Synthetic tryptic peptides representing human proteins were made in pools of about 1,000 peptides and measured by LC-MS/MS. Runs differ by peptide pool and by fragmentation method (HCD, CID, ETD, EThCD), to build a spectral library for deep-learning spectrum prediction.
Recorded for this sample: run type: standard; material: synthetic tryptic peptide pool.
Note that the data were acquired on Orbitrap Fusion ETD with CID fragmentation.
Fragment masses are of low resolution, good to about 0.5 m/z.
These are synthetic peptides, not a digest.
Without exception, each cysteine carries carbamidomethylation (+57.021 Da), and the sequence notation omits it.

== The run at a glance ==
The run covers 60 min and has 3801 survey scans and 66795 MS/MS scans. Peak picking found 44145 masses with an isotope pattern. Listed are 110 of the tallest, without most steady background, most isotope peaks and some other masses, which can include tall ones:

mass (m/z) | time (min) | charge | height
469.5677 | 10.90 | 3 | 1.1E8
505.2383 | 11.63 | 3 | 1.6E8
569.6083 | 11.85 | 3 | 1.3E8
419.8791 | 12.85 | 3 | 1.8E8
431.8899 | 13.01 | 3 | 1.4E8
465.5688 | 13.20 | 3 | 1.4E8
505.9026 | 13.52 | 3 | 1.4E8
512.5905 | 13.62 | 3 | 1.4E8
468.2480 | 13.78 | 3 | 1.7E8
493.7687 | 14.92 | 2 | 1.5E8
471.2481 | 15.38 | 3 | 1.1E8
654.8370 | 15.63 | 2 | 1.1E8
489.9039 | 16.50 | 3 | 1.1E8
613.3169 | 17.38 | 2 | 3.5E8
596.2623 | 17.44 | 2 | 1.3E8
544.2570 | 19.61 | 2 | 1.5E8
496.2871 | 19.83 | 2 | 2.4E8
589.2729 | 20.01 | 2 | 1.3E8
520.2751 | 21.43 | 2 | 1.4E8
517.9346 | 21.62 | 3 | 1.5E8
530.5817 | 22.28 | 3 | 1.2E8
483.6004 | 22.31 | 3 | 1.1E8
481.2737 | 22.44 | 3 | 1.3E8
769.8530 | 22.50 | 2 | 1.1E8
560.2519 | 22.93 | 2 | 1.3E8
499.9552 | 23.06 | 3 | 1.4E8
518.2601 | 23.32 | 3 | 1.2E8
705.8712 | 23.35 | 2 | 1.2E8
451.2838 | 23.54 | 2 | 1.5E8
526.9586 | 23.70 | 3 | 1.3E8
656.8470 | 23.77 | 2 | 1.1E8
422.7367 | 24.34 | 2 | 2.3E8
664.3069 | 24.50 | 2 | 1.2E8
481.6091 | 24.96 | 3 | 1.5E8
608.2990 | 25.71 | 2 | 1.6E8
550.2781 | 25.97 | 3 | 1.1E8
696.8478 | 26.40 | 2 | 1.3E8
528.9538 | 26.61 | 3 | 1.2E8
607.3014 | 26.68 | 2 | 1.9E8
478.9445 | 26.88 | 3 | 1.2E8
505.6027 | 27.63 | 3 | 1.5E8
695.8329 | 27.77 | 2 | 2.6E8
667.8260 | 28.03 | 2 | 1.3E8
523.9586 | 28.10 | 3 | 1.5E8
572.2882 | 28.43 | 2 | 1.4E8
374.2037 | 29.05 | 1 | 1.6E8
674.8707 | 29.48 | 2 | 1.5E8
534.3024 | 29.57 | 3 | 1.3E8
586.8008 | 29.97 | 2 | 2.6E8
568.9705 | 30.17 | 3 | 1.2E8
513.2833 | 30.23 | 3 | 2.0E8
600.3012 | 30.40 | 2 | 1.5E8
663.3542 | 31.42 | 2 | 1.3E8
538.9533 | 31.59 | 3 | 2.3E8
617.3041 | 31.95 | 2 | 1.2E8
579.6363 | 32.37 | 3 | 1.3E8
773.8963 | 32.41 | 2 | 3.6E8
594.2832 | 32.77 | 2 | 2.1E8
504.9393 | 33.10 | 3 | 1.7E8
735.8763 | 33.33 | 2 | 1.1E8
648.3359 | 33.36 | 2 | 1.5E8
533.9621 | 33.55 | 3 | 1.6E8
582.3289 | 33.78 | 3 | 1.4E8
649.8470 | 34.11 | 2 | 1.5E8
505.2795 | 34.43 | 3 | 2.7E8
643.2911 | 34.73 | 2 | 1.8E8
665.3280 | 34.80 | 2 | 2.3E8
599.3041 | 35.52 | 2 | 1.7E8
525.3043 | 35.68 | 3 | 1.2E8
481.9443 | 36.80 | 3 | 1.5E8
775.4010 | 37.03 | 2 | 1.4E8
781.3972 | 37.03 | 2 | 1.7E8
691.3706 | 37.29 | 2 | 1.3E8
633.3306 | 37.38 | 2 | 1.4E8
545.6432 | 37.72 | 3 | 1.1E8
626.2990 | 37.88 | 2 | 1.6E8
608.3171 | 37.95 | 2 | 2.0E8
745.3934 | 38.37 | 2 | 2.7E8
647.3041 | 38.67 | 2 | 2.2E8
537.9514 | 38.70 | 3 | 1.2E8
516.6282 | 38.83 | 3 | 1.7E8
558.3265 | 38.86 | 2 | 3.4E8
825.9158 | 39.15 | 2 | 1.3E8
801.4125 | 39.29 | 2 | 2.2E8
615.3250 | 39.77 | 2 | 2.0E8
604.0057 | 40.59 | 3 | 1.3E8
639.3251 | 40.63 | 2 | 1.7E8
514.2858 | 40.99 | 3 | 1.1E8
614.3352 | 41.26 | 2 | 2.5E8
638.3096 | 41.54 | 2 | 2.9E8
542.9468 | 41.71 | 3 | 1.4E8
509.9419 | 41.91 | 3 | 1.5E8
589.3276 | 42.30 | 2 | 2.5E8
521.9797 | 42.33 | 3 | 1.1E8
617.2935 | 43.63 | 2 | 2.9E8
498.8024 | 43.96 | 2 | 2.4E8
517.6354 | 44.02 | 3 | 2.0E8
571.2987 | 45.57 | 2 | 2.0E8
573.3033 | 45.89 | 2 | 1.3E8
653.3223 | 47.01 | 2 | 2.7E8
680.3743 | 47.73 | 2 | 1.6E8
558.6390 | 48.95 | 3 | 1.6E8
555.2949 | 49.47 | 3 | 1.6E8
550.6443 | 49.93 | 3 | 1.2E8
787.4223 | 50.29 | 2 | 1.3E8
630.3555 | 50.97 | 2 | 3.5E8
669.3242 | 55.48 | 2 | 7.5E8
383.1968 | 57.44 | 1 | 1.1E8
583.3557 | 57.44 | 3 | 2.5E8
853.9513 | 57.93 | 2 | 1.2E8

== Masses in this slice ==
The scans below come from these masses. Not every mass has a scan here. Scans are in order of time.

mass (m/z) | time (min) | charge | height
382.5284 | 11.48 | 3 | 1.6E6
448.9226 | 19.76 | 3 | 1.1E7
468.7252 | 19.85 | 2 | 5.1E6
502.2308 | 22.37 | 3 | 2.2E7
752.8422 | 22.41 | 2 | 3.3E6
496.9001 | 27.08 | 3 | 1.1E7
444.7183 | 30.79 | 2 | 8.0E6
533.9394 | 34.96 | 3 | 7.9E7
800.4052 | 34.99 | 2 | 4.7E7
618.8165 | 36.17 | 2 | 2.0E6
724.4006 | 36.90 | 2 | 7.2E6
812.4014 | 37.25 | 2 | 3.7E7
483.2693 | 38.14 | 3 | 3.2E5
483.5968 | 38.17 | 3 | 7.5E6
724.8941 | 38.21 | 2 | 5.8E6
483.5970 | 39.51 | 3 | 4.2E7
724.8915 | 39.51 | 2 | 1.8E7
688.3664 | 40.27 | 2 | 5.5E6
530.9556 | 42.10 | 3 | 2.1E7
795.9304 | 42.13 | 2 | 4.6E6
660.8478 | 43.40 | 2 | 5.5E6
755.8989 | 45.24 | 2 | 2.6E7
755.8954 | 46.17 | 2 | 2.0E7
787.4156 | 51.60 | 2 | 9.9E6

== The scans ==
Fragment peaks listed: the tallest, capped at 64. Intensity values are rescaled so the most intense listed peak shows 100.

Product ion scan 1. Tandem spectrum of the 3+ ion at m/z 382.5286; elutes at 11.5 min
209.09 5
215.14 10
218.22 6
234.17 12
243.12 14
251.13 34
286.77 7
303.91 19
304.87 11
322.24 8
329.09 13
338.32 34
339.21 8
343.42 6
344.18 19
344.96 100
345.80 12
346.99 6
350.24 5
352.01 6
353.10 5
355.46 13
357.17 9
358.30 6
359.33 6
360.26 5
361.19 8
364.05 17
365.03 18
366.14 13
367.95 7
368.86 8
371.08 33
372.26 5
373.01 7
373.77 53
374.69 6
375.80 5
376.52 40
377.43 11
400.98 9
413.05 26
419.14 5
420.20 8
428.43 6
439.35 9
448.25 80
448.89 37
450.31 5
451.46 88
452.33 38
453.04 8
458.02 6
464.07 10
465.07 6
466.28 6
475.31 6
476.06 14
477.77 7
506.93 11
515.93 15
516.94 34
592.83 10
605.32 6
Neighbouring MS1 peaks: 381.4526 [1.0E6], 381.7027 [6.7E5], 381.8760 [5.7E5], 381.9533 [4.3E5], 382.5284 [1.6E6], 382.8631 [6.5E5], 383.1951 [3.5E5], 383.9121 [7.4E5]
Leading candidate: LHAPGEKAAHD
Reliability: 0.99
Labelled peaks: 413.05: y4, 364.05: y7++, 448.25: y9++, 516.94: y10++, 344.96: y10+++, 251.13: b2, 322.24: b3, 419.14: b4, 476.06: b5, 605.32: b6, 506.93: b10++, 338.32: b10+++, 376.52: p-H2O+++

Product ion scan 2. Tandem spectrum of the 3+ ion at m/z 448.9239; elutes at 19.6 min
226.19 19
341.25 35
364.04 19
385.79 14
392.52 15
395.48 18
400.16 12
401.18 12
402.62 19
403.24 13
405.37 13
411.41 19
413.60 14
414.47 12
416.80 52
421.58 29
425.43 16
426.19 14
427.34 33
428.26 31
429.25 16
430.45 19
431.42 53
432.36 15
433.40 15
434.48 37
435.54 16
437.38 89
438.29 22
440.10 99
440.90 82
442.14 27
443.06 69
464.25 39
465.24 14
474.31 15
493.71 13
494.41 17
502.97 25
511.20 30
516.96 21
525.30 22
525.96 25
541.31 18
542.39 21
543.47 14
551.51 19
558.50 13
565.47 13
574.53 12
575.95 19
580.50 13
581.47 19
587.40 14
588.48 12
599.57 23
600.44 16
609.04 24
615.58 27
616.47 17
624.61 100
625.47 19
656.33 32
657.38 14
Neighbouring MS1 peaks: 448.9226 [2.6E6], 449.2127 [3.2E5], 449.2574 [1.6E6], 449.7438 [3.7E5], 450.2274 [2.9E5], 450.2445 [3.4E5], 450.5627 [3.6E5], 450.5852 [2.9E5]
Leading candidate: PTPAPPKDVTPPK
Reliability: 0.99
Labelled peaks: 341.25: y3, 541.31: y5, 656.33: y6, 525.30: y10++, 624.61: y12++, 416.80: y12+++, 464.25: b5, 502.97: b10++, 551.51: b11++, 443.06: p-H2O+++, 465.24: b5 isotope, 657.38: y6 isotope

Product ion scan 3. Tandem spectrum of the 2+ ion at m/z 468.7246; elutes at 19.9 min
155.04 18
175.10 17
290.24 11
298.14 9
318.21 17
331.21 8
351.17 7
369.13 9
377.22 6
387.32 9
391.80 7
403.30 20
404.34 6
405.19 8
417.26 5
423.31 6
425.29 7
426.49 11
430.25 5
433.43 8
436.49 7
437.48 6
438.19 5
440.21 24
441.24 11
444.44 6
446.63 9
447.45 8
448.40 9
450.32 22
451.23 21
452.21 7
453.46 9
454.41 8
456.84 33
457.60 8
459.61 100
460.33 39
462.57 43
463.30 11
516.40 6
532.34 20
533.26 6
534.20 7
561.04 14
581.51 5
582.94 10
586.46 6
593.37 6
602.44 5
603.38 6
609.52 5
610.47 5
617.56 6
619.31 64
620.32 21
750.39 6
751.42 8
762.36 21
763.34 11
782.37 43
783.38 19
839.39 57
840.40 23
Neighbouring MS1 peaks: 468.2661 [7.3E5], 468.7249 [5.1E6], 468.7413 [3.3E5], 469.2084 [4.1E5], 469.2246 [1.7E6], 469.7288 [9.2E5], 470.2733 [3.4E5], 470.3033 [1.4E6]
Leading candidate: PGYSEIDR
Reliability: 0.99
Labelled peaks: 175.10: y1, 403.30: y3, 532.34: y4, 619.31: y5, 782.37: y6, 391.80: y6++, 839.39: y7, 155.04: b2, 318.21: b3, 405.19: b4, 534.20: b5, 762.36: b7, 377.22: a4, 290.24: y2 or a3, 459.61: p-H2O++, 404.34: y3 isotope, 533.26: y4 isotope, 620.32: y5 isotope, 763.34: b7 isotope, 783.38: y6 isotope, 840.40: y7 isotope

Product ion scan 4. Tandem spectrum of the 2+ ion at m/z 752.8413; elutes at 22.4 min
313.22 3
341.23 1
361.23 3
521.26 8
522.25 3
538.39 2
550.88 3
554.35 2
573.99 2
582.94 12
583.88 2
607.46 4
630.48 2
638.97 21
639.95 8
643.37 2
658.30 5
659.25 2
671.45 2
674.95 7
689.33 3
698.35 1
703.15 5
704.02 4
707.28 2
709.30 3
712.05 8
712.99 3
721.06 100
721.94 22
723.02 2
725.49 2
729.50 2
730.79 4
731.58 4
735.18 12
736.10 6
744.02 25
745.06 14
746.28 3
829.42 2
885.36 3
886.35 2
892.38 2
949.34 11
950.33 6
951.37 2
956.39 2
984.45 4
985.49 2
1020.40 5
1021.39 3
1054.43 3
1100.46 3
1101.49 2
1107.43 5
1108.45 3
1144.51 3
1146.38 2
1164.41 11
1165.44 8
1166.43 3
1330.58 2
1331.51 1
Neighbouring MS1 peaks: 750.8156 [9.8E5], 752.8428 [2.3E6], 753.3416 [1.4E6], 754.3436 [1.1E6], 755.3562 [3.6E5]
Leading candidate: VGAIGSAGM(+15.99)SHCWR
Reliability: 0.99
Labelled peaks: 361.23: y2, 521.26: y3, 658.30: y4, 892.38: y6, 949.34: y7, 1020.40: y8, 1107.43: y9, 554.35: y9++, 1164.41: y10, 582.94: y10++, 674.95: y12++, 341.23: b4, 984.45: b11, 1144.51: b12, 538.39: b7-H2O, 829.42: b10-H2O, 313.22: a4, 744.02: p-H2O++, 522.25: y3 isotope, 659.25: y4 isotope, 950.33: y7 isotope, 985.49: b11 isotope, 1021.39: y8 isotope, 1108.45: y9 isotope, 1165.44: y10 isotope

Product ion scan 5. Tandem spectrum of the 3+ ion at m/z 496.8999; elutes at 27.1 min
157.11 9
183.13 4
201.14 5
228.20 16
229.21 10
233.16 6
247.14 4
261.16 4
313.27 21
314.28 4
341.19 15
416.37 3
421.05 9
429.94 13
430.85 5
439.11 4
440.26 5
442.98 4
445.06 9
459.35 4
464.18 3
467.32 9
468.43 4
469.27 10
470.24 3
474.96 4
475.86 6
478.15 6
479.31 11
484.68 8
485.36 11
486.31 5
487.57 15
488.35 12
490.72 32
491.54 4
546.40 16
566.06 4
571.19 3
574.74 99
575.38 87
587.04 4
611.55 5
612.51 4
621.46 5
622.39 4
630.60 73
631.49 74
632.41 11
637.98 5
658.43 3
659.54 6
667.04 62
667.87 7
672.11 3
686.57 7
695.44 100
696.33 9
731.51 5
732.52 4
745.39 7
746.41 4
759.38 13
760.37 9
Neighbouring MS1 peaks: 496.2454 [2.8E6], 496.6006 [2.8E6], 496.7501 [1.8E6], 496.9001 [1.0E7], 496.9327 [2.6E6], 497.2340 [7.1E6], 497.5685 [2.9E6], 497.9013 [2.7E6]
Against scan 4, the neutral mass is about 15.99 Da lighter. Shared peaks include scan 4's b4. Moved by the same mass, divided by the ion's charge: that scan's y9++ to 546.40, y10++ to 574.74, y12++ to 667.04.
Leading candidate: VGAIGSAGMSHCWR
Reliability: 0.99
Labelled peaks: 745.39: y5, 546.40: y9++, 574.74: y10++, 631.49: y11++, 667.04: y12++, 445.06: y12+++, 695.44: y13++, 157.11: b2, 228.20: b3, 341.19: b4, 485.36: b6, 313.27: a4, 467.32: y7++ or b6-H2O, 486.31: b6 isotope, 746.41: y5 isotope

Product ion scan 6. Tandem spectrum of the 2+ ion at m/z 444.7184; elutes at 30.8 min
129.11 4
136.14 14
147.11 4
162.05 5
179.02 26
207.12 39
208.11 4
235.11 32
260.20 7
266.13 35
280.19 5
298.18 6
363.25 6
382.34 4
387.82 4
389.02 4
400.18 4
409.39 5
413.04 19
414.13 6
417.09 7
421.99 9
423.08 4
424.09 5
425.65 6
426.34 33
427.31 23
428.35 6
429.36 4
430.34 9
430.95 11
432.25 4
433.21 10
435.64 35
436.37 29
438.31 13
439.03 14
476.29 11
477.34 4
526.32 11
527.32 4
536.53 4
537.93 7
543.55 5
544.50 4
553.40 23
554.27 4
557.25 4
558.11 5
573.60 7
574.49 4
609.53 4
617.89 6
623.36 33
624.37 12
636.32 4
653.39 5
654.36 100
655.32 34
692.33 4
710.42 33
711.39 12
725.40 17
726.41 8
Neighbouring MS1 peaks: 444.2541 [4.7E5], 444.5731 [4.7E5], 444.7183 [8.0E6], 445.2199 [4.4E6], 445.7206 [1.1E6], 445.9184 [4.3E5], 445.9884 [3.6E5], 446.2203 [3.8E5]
Leading candidate: YAKLFSC
Reliability: 0.99
Labelled peaks: 179.02: y1, 266.13: y2, 413.04: y3, 526.32: y4, 654.36: y5, 725.40: y6, 235.11: b2, 363.25: b3, 476.29: b4, 623.36: b5, 710.42: b6, 636.32: y5-H2O, 692.33: b6-H2O, 207.12: a2, 435.64: p-H2O++, 414.13: y3 isotope, 477.34: b4 isotope, 527.32: y4 isotope, 624.37: b5 isotope, 655.32: y5 isotope, 711.39: b6 isotope, 726.41: y6 isotope

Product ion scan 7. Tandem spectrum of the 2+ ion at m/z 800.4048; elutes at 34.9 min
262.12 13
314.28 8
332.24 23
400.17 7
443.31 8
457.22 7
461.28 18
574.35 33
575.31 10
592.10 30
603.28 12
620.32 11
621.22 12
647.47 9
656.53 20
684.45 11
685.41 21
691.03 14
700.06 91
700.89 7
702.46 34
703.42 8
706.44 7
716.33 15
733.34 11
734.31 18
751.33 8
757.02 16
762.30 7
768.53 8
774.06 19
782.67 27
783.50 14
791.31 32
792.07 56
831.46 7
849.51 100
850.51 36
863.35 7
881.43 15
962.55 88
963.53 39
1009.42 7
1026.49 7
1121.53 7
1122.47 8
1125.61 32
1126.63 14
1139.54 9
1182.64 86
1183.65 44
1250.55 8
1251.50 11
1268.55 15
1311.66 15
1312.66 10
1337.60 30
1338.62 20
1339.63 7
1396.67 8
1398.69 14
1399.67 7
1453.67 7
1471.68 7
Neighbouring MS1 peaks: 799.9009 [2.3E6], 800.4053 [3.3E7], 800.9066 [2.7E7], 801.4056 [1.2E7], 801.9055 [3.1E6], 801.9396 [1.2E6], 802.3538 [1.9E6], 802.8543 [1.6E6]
Leading candidate: SNSEGYLFQLEKGK
Reliability: 0.99
Labelled peaks: 332.24: y3, 461.28: y4, 574.35: y5, 702.46: y6, 849.51: y7, 962.55: y8, 1125.61: y9, 1182.64: y10, 592.10: y10++, 1311.66: y11, 656.53: y11++, 1398.69: y12, 700.06: y12++, 757.02: y13++, 751.33: b7, 1026.49: b9, 1139.54: b10, 1268.55: b11, 1396.67: b12, 1453.67: b13, 314.28: y3-H2O, 443.31: y4-H2O, 684.45: y6-H2O, 685.41: y6-NH3, 831.46: y7-H2O, 647.47: y11-H2O++, 691.03: y12-H2O++, 400.17: b4-H2O, 457.22: b5-H2O, 620.32: b6-H2O, 621.22: b6-NH3, 733.34: b7-H2O, 734.31: b7-NH3, 881.43: b8-NH3, 1009.42: b9-NH3, 1121.53: b10-H2O, 1122.47: b10-NH3, 1250.55: b11-H2O, 1251.50: b11-NH3, 791.31: p-H2O++, 575.31: y5 isotope, 703.42: y6 isotope, 850.51: y7 isotope, 963.53: y8 isotope, 1126.63: y9 isotope, 1183.65: y10 isotope, 1312.66: y11 isotope, 1399.67: y12 isotope

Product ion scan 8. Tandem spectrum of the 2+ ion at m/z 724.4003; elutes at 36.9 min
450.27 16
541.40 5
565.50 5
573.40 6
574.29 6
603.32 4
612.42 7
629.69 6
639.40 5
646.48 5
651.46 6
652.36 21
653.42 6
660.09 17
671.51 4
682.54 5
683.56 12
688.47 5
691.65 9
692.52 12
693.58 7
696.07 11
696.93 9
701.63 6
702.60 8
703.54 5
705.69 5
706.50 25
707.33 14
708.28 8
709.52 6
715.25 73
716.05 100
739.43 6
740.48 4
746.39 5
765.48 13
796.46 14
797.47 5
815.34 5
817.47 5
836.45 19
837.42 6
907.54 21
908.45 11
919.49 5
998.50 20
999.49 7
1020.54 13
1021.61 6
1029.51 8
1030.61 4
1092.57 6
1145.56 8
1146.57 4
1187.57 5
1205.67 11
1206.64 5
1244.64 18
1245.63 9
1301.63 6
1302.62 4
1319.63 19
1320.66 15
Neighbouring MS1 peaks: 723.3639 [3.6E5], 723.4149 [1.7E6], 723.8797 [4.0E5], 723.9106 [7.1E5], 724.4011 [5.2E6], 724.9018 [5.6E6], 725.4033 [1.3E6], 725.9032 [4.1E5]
Leading candidate: KNGQLAAISDFVGK
Reliability: 0.99
Labelled peaks: 450.27: y4, 652.36: y6, 765.48: y7, 836.45: y8, 907.54: y9, 1020.54: y10, 1205.67: y12, 603.32: y12++, 1319.63: y13, 541.40: b5, 612.42: b6, 796.46: b8, 998.50: b10, 1145.56: b11, 1244.64: b12, 1187.57: y12-H2O, 715.25: p-H2O++, 653.42: y6 isotope, 797.47: b8 isotope, 837.42: y8 isotope, 908.45: y9 isotope, 999.49: b10 isotope, 1021.61: y10 isotope, 1146.57: b11 isotope, 1206.64: y12 isotope, 1245.63: b12 isotope, 1320.66: y13 isotope

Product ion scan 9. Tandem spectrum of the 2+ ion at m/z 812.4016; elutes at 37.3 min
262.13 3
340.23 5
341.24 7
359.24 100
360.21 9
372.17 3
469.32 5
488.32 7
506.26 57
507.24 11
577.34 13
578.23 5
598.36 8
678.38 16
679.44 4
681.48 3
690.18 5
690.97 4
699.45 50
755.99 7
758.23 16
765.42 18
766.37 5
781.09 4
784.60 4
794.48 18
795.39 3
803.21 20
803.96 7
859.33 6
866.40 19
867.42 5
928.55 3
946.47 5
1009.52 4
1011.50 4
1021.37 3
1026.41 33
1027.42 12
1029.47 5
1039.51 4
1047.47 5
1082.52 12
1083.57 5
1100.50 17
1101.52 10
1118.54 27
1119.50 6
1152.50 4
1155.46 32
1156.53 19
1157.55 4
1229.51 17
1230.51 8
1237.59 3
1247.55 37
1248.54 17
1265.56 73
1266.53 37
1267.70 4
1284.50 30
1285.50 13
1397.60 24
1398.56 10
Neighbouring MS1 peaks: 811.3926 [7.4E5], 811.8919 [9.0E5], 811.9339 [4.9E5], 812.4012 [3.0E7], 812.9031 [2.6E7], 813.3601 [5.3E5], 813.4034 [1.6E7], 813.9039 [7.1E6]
Leading candidate: ILLEECTSTAFPDK
Reliability: 0.99
Labelled peaks: 262.13: y2, 359.24: y3, 506.26: y4, 577.34: y5, 678.38: y6, 765.42: y7, 866.40: y8, 1026.41: y9, 1155.46: y10, 1284.50: y11, 1397.60: y12, 699.45: y12++, 755.99: y13++, 340.23: b3, 469.32: b4, 598.36: b5, 758.23: b6, 859.33: b7, 946.47: b8, 1047.47: b9, 1118.54: b10, 1265.56: b11, 341.24: y3-H2O, 488.32: y4-H2O, 928.55: b8-H2O, 1029.47: b9-H2O, 1100.50: b10-H2O, 1247.55: b11-H2O, 1237.59: a11, 803.21: p-H2O++, 360.21: y3 isotope, 507.24: y4 isotope, 679.44: y6 isotope, 766.37: y7 isotope, 867.42: y8 isotope, 1027.42: y9 isotope, 1101.52: b10-H2O isotope, 1119.50: b10 isotope, 1156.53: y10 isotope, 1248.54: b11-H2O isotope, 1266.53: b11 isotope, 1285.50: y11 isotope, 1398.56: y12 isotope

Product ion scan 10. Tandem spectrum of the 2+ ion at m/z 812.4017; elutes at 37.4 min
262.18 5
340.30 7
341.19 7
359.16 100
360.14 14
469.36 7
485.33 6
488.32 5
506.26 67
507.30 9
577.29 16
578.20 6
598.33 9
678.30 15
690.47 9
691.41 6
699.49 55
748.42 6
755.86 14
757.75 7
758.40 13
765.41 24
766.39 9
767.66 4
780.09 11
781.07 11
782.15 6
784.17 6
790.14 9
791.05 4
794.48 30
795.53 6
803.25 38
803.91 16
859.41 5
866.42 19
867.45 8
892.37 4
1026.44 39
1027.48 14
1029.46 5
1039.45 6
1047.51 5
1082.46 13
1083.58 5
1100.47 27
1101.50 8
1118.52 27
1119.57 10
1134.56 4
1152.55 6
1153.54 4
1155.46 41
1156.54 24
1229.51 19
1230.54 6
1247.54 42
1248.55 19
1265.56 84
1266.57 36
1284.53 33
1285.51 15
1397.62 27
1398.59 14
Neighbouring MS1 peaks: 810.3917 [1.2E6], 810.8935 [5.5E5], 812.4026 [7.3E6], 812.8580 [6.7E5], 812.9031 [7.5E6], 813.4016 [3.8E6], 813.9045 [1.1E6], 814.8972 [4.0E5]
The same precursor as scan 9 and at about the same time. Recurring here: scan 9's y7, y8, y9, y10, y11, y12, y12++ and y13++.
Leading candidate: ILLEECTSTAFPDK
Reliability: 0.99
Labelled peaks: 262.18: y2, 359.16: y3, 506.26: y4, 577.29: y5, 678.30: y6, 765.41: y7, 866.42: y8, 1026.44: y9, 1155.46: y10, 1284.53: y11, 1397.62: y12, 699.49: y12++, 755.86: y13++, 340.30: b3, 469.36: b4, 598.33: b5, 758.40: b6, 859.41: b7, 1047.51: b9, 1118.52: b10, 1265.56: b11, 488.32: y4-H2O, 748.42: y7-NH3, 690.47: y12-H2O++, 1029.46: b9-H2O, 1100.47: b10-H2O, 1247.54: b11-H2O, 803.25: p-H2O++, 360.14: y3 isotope, 507.30: y4 isotope, 766.39: y7 isotope, 867.45: y8 isotope, 1027.48: y9 isotope, 1101.50: b10-H2O isotope, 1119.57: b10 isotope, 1156.54: y10 isotope, 1248.55: b11-H2O isotope, 1266.57: b11 isotope, 1285.51: y11 isotope, 1398.59: y12 isotope

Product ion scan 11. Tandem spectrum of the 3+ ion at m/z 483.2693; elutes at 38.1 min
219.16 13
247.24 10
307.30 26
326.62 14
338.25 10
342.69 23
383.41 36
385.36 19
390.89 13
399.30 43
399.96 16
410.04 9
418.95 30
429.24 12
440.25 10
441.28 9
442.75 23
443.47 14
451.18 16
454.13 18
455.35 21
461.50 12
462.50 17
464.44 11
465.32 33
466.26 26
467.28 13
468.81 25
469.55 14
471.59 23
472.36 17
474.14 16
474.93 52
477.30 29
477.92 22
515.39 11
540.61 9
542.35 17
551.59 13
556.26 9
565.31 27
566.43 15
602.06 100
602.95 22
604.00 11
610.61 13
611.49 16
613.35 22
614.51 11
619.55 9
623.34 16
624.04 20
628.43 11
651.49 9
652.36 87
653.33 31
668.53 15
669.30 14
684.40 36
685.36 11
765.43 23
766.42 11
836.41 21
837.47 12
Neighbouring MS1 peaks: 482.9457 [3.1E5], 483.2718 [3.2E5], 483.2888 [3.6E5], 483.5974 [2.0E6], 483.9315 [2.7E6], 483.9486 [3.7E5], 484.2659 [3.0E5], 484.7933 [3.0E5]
The same neutral mass as scan 8, in a different charge state. The peaks in common include that scan's y6, y7 and y8.
Leading candidate: KNGQLAAISDFVGK
Reliability: 0.90
Labelled peaks: 565.31: y5, 652.36: y6, 765.43: y7, 383.41: y7++, 836.41: y8, 418.95: y8++, 651.49: b13++ or y13-H2O++, 653.33: y6 isotope, 766.42: y7 isotope, 837.47: y8 isotope

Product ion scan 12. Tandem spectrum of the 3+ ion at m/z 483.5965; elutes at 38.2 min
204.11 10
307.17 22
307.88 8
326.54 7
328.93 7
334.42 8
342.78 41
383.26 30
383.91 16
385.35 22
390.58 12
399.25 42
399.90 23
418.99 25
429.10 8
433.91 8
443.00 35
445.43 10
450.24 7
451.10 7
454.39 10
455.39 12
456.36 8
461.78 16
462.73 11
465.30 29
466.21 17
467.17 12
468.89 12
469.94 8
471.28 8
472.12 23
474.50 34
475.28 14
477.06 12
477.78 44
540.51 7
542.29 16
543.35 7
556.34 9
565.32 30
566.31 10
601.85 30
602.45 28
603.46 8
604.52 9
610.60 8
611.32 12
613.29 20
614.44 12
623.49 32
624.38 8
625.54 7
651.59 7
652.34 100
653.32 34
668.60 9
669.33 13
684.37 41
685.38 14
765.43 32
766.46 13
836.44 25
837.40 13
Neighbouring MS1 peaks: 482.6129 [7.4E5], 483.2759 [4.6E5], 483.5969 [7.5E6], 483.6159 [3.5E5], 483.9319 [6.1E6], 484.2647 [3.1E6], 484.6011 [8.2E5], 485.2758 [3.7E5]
Against scan 11, this peptide measures about 0.98 Da heavier. The peaks in common include that scan's y5, y6, y7, y7++, y8 and y8++.
Leading candidate: KN(+0.98)GQLAAISDFVGK
Reliability: 0.98
Labelled peaks: 204.11: y2, 450.24: y4, 565.32: y5, 652.34: y6, 765.43: y7, 383.26: y7++, 836.44: y8, 418.99: y8++, 454.39: y9++, 429.10: b4, 542.29: b5, 613.29: b6, 307.17: b6++, 684.37: b7, 342.78: b7++, 399.25: b8++, 443.00: b9++, 623.49: b12++, 433.91: b9-H2O++, 477.78: p-H2O+++, 543.35: b5 isotope, 566.31: y5 isotope, 653.32: y6 isotope, 685.38: b7 isotope, 766.46: y7 isotope, 837.40: y8 isotope

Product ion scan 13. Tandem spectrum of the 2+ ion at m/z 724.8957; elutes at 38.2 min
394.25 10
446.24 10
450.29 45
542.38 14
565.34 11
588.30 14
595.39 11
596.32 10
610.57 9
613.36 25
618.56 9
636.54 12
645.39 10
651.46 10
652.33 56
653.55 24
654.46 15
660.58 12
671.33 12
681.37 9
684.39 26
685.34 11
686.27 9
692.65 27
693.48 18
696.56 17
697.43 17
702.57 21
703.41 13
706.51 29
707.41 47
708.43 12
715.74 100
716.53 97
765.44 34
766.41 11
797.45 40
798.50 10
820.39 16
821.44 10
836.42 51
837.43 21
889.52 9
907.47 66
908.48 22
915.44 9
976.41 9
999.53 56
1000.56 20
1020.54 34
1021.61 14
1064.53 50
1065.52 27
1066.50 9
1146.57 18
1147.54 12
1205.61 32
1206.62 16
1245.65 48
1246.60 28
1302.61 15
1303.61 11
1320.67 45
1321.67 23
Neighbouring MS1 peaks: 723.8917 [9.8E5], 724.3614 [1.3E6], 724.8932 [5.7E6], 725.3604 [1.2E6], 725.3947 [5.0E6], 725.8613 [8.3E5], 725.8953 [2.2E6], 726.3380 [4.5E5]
Same neutral mass as scan 12, at another charge and at about the same time. The peaks in common include that scan's b5, b6, b7, y4, y5, y6, y7 and y8.
Leading candidate: KN(+0.98)GQLAAISDFVGK
Reliability: 0.85
Alternatives: something unlisted (confidence 0.15)
Labelled peaks: 450.29: y4, 565.34: y5, 652.33: y6, 765.44: y7, 836.42: y8, 907.47: y9, 1020.54: y10, 1205.61: y12, 1320.67: y13, 542.38: b5, 613.36: b6, 684.39: b7, 797.45: b8, 999.53: b10, 1146.57: b11, 1245.65: b12, 1302.61: b13, 889.52: y9-H2O, 595.39: b6-H2O, 715.74: p-H2O++, 685.34: b7 isotope, 766.41: y7 isotope, 798.50: b8 isotope, 837.43: y8 isotope, 908.48: y9 isotope, 1000.56: b10 isotope, 1021.61: y10 isotope, 1147.54: b11 isotope, 1206.62: y12 isotope, 1246.60: b12 isotope, 1321.67: y13 isotope

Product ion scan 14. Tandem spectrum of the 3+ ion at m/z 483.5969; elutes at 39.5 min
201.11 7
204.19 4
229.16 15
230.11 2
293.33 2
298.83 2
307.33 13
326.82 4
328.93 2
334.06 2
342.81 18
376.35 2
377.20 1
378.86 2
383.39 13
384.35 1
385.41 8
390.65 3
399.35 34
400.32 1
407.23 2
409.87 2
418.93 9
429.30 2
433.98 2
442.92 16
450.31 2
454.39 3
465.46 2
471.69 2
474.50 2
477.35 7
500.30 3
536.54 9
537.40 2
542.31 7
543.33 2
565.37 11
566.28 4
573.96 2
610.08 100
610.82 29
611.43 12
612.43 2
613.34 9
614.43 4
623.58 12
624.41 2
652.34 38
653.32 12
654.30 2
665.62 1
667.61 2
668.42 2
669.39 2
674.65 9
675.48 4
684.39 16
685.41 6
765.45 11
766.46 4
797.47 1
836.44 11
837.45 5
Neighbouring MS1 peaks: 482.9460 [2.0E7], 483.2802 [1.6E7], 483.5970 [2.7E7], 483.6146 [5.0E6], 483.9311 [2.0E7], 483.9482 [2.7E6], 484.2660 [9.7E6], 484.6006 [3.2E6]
Same precursor as scan 12. The peaks in common include that scan's y4, y5, y6, y7, y7++, y8, y8++ and y9++.
Leading candidate: KN(+0.98)GQLAAISDFVGK
Reliability: 0.95
Labelled peaks: 204.19: y2, 450.31: y4, 565.37: y5, 652.34: y6, 326.82: y6++, 765.45: y7, 383.39: y7++, 836.44: y8, 418.93: y8++, 454.39: y9++, 429.30: b4, 542.31: b5, 613.34: b6, 307.33: b6++, 684.39: b7, 342.81: b7++, 797.47: b8, 399.35: b8++, 442.92: b9++, 500.30: b10++, 573.96: b11++, 623.58: b12++, 543.33: b5 isotope, 566.28: y5 isotope, 653.32: y6 isotope, 685.41: b7 isotope, 766.46: y7 isotope, 837.45: y8 isotope

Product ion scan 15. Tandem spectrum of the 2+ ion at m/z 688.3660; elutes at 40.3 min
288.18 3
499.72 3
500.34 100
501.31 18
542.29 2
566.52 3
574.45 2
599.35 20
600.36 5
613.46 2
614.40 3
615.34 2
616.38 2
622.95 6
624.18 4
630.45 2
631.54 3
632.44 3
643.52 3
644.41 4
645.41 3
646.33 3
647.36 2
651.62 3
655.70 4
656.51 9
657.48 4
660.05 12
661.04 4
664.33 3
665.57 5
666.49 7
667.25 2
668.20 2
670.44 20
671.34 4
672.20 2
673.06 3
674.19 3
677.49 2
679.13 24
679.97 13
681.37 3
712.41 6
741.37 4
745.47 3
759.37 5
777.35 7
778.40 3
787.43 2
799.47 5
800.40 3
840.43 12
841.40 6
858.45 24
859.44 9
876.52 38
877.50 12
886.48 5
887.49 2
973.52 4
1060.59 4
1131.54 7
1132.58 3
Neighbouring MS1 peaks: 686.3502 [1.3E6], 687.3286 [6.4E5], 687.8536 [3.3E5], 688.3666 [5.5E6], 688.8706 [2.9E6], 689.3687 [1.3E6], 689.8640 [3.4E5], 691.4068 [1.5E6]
Leading candidate: LMASSSSLVPDRL
Reliability: 0.99
Labelled peaks: 500.34: y4, 599.35: y5, 712.41: y6, 799.47: y7, 886.48: y8, 1060.59: y10, 1131.54: y11, 664.33: b7, 777.35: b8, 876.52: b9, 646.33: b7-H2O, 759.37: b8-H2O, 858.45: b9-H2O, 679.13: p-H2O++, 501.31: y4 isotope, 600.36: y5 isotope, 778.40: b8 isotope, 800.40: y7 isotope, 859.44: b9-H2O isotope, 877.50: b9 isotope, 887.49: y8 isotope, 1132.58: y11 isotope

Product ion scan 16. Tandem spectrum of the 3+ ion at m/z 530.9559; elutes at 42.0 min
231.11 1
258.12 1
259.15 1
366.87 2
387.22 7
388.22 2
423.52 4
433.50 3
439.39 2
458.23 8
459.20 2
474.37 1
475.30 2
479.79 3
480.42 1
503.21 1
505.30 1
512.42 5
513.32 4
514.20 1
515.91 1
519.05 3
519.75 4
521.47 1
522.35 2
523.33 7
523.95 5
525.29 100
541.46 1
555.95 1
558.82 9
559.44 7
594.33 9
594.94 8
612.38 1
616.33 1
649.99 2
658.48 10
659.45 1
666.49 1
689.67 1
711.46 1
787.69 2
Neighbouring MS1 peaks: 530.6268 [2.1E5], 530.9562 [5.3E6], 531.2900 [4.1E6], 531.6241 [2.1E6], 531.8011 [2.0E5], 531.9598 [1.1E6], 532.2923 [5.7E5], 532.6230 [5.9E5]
Leading candidate: QFQAASLLTRGWGR
Reliability: 0.99
Labelled peaks: 423.52: y7++, 479.79: y8++, 523.33: y9++, 594.33: y11++, 658.48: y12++, 439.39: y12+++, 387.22: b3-NH3, 558.82: y10++ or b10++, 525.29: p-H2O+++, 388.22: b3-NH3 isotope

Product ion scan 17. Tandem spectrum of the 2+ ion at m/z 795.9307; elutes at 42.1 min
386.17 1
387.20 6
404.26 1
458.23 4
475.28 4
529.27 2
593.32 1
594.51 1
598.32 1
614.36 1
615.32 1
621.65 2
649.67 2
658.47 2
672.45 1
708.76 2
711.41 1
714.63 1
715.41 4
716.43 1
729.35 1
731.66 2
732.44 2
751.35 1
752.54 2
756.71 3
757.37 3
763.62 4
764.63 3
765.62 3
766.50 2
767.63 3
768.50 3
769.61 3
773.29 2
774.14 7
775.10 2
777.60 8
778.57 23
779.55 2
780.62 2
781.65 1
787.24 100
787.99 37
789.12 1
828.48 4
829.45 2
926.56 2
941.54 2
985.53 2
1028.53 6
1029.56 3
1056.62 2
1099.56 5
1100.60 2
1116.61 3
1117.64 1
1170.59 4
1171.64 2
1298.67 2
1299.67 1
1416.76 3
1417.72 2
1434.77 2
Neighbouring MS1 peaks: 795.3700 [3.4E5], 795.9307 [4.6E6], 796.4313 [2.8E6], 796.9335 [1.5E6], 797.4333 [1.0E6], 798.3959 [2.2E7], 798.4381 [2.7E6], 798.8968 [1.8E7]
Leading candidate: QFQAASLLTRGWGR
Reliability: 0.99
Labelled peaks: 732.44: y6, 658.47: y12++, 1416.76: b13, 715.41: y6-NH3, 828.48: y7-NH3, 941.54: y8-NH3, 1028.53: y9-NH3, 1170.59: y11-NH3, 1298.67: y12-NH3, 387.20: b3-NH3, 787.24: p-H2O++, 716.43: y6-NH3 isotope, 829.45: y7-NH3 isotope, 1029.56: y9-NH3 isotope, 1171.64: y11-NH3 isotope, 1299.67: y12-NH3 isotope, 1417.72: b13 isotope

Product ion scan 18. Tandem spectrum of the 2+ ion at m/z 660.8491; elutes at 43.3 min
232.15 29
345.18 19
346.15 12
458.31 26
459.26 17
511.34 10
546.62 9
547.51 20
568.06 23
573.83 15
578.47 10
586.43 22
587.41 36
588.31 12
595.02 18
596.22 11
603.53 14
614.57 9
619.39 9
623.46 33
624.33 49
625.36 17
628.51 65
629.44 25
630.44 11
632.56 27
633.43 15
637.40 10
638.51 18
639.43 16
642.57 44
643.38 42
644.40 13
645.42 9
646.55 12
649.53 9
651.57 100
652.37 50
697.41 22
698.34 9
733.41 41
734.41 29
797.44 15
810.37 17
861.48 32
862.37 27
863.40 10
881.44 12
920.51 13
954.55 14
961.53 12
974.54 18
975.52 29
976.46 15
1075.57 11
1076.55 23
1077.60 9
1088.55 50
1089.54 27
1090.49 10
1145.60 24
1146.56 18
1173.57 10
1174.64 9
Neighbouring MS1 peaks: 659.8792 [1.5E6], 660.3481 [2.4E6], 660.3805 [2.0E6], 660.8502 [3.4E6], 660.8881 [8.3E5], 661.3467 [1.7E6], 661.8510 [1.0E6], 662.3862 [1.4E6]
Leading candidate: GGACLQFQLLGR selected as M+1
Reliability: 0.99
Labelled peaks: 232.15: y2, 345.18: y3, 458.31: y4, 586.43: y5, 733.41: y6, 861.48: y7, 974.54: y8, 568.06: y9++, 603.53: y10++, 346.15: b4, 587.41: b6, 975.52: b9, 1088.55: b10, 1145.60: b11, 651.57: p-H2O++, 588.31: b6 isotope, 976.46: b9 isotope, 1089.54: b10 isotope, 1146.56: b11 isotope

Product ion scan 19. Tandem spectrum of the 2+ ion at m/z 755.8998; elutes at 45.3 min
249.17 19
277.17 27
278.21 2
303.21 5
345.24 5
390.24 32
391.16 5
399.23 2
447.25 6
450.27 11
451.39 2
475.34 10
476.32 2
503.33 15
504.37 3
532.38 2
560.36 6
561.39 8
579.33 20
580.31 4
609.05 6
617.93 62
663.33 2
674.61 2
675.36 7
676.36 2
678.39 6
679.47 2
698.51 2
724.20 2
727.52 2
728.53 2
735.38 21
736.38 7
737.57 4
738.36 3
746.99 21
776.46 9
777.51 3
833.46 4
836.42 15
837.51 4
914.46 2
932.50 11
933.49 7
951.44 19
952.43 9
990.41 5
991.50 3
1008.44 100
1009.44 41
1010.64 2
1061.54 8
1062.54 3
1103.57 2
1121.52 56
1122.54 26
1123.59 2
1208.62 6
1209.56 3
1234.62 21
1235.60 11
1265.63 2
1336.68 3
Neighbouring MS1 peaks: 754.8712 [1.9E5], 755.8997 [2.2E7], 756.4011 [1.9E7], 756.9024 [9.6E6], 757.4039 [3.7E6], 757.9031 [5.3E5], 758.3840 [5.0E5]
Leading candidate: YIIIGDTGVEFGAR
Reliability: 0.99
Labelled peaks: 303.21: y3, 450.27: y4, 579.33: y5, 678.39: y6, 735.38: y7, 836.42: y8, 951.44: y9, 1008.44: y10, 1121.52: y11, 1234.62: y12, 617.93: y12++, 674.61: y13++, 277.17: b2, 390.24: b3, 503.33: b4, 560.36: b5, 675.36: b6, 776.46: b7, 833.46: b8, 932.50: b9, 1061.54: b10, 1208.62: b11, 1265.63: b12, 1336.68: b13, 990.41: y10-H2O, 1103.57: y11-H2O, 914.46: b9-H2O, 249.17: a2, 475.34: a4, 532.38: a5, 746.99: p-H2O++, 391.16: b3 isotope, 451.39: y4 isotope, 504.37: b4 isotope, 580.31: y5 isotope, 676.36: b6 isotope, 679.47: y6 isotope, 736.38: y7 isotope, 777.51: b7 isotope, 837.51: y8 isotope, 952.43: y9 isotope, 1009.44: y10 isotope, 1062.54: b10 isotope, 1122.54: y11 isotope, 1209.56: b11 isotope, 1235.60: y12 isotope

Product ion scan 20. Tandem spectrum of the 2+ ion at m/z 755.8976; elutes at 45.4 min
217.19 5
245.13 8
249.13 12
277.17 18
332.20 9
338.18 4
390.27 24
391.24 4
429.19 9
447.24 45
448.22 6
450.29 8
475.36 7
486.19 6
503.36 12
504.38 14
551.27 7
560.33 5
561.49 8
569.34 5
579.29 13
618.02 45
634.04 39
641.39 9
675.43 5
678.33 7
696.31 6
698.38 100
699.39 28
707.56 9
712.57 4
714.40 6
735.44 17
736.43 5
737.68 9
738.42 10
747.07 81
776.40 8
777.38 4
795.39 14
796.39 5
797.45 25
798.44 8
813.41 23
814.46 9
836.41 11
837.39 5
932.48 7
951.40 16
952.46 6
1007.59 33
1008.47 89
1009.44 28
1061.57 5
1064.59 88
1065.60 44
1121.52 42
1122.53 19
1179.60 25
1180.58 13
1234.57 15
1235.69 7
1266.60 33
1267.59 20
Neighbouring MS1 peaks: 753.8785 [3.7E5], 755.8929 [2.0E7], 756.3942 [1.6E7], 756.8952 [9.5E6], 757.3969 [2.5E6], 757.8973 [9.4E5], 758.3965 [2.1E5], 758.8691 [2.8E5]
The same precursor as scan 19 and at about the same time. Shared peaks include that scan's y6, y7, y8, y9, y10, y11, y12 and y12++.
Leading candidate: YIIIGDTGVEFGAR
Reliability: 0.99
Labelled peaks: 450.29: y4, 579.29: y5, 678.33: y6, 735.44: y7, 836.41: y8, 951.40: y9, 1008.47: y10, 1121.52: y11, 561.49: y11++, 1234.57: y12, 618.02: y12++, 277.17: b2, 390.27: b3, 503.36: b4, 560.33: b5, 675.43: b6, 776.40: b7, 932.48: b9, 1061.57: b10, 249.13: a2, 475.36: a4, 747.07: p-H2O++, 391.24: b3 isotope, 736.43: y7 isotope, 777.38: b7 isotope, 837.39: y8 isotope, 952.46: y9 isotope, 1009.44: y10 isotope, 1122.53: y11 isotope, 1235.69: y12 isotope

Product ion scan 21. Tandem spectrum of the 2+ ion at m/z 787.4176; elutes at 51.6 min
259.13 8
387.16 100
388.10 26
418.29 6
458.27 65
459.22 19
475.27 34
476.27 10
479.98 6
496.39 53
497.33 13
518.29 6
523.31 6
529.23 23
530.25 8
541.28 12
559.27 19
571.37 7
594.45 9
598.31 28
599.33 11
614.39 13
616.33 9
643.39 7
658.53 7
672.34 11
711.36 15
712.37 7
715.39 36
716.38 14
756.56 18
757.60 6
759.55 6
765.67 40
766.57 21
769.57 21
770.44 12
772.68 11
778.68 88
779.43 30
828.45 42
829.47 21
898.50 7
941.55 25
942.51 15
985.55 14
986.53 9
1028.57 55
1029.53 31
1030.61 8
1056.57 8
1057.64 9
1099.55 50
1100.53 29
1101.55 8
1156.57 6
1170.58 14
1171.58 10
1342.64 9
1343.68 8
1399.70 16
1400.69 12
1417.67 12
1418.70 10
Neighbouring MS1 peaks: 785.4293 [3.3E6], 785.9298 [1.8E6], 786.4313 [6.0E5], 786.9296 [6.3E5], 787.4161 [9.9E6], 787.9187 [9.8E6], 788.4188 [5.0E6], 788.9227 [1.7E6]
Compared with scan 16, this peptide measures about 17.03 Da lighter. Shared peaks include scan 16's y8++, y9++, y11++ and y12++.
Leading candidate: (-17.03)-QFQAASLLTRGWGR
Reliability: 0.99
Labelled peaks: 418.29: y3, 475.27: y4, 479.98: y8++, 523.31: y9++, 559.27: y10++, 594.45: y11++, 658.53: y12++, 259.13: b2, 387.16: b3, 458.27: b4, 529.23: b5, 616.33: b6, 1099.55: b10, 1156.57: b11, 1342.64: b12, 1399.70: b13, 614.39: y5-NH3, 715.39: y6-NH3, 828.45: y7-NH3, 941.55: y8-NH3, 1028.57: y9-NH3, 1170.58: y11-NH3, 598.31: b6-H2O, 711.36: b7-H2O, 778.68: p-H2O++, 388.10: b3 isotope, 459.22: b4 isotope, 476.27: y4 isotope, 530.25: b5 isotope, 716.38: y6-NH3 isotope, 829.47: y7-NH3 isotope, 942.51: y8-NH3 isotope, 1029.53: y9-NH3 isotope, 1100.53: b10 isotope, 1171.58: y11-NH3 isotope, 1343.68: b12 isotope, 1400.69: b13 isotope

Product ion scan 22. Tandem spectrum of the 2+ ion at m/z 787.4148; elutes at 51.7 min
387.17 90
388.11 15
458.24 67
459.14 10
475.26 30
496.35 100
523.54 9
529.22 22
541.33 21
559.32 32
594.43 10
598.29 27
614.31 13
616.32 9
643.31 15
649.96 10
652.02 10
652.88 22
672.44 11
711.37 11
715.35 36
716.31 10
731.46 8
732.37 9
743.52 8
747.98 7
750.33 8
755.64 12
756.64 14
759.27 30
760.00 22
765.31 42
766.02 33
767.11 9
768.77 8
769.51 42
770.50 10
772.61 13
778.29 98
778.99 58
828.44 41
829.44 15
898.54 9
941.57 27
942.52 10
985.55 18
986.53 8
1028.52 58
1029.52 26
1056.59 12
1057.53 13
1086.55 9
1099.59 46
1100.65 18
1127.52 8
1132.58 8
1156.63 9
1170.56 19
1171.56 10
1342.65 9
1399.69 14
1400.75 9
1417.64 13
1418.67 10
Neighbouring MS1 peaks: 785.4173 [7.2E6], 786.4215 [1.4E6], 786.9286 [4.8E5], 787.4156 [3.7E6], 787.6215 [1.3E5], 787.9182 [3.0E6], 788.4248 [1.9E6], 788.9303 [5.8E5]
Same precursor as scan 21 and at about the same time. The peaks in common include scan 21's b6, b10, b11, b12, b13, y4, y9++ and y11++.
Leading candidate: (-17.03)-QFQAASLLTRGWGR
Reliability: 0.99
Labelled peaks: 475.26: y4, 732.37: y6, 523.54: y9++, 594.43: y11++, 387.17: b3, 458.24: b4, 529.22: b5, 616.32: b6, 1099.59: b10, 1156.63: b11, 1342.65: b12, 1399.69: b13, 614.31: y5-NH3, 715.35: y6-NH3, 828.44: y7-NH3, 941.57: y8-NH3, 1028.52: y9-NH3, 598.29: b6-H2O, 711.37: b7-H2O, 778.29: p-H2O++, 388.11: b3 isotope, 459.14: b4 isotope, 716.31: y6-NH3 isotope, 829.44: y7-NH3 isotope, 942.52: y8-NH3 isotope, 1029.52: y9-NH3 isotope, 1100.65: b10 isotope, 1400.75: b13 isotope

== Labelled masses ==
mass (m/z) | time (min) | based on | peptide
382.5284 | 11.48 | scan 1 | LHAPGEKAAHD
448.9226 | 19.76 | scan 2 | PTPAPPKDVTPPK
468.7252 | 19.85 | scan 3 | PGYSEIDR
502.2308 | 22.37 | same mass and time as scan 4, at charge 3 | VGAIGSAGM(+15.99)SHCWR
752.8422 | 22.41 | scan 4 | VGAIGSAGM(+15.99)SHCWR
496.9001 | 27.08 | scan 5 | VGAIGSAGMSHCWR
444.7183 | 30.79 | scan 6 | YAKLFSC
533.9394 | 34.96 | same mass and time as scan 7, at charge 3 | SNSEGYLFQLEKGK
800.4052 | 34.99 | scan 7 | SNSEGYLFQLEKGK
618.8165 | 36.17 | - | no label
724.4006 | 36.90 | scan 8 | KNGQLAAISDFVGK
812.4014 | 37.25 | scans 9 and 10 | ILLEECTSTAFPDK
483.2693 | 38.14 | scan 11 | KNGQLAAISDFVGK
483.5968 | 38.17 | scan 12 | KN(+0.98)GQLAAISDFVGK
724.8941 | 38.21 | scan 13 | KN(+0.98)GQLAAISDFVGK
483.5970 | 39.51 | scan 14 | KN(+0.98)GQLAAISDFVGK
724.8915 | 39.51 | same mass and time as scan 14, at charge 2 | KN(+0.98)GQLAAISDFVGK
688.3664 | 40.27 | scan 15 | LMASSSSLVPDRL
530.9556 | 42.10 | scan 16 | QFQAASLLTRGWGR
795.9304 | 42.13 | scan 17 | QFQAASLLTRGWGR
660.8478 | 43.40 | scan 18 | GGACLQFQLLGR selected as M+1
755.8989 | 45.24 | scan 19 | YIIIGDTGVEFGAR
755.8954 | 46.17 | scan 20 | YIIIGDTGVEFGAR
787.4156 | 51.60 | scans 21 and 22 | (-17.03)-QFQAASLLTRGWGR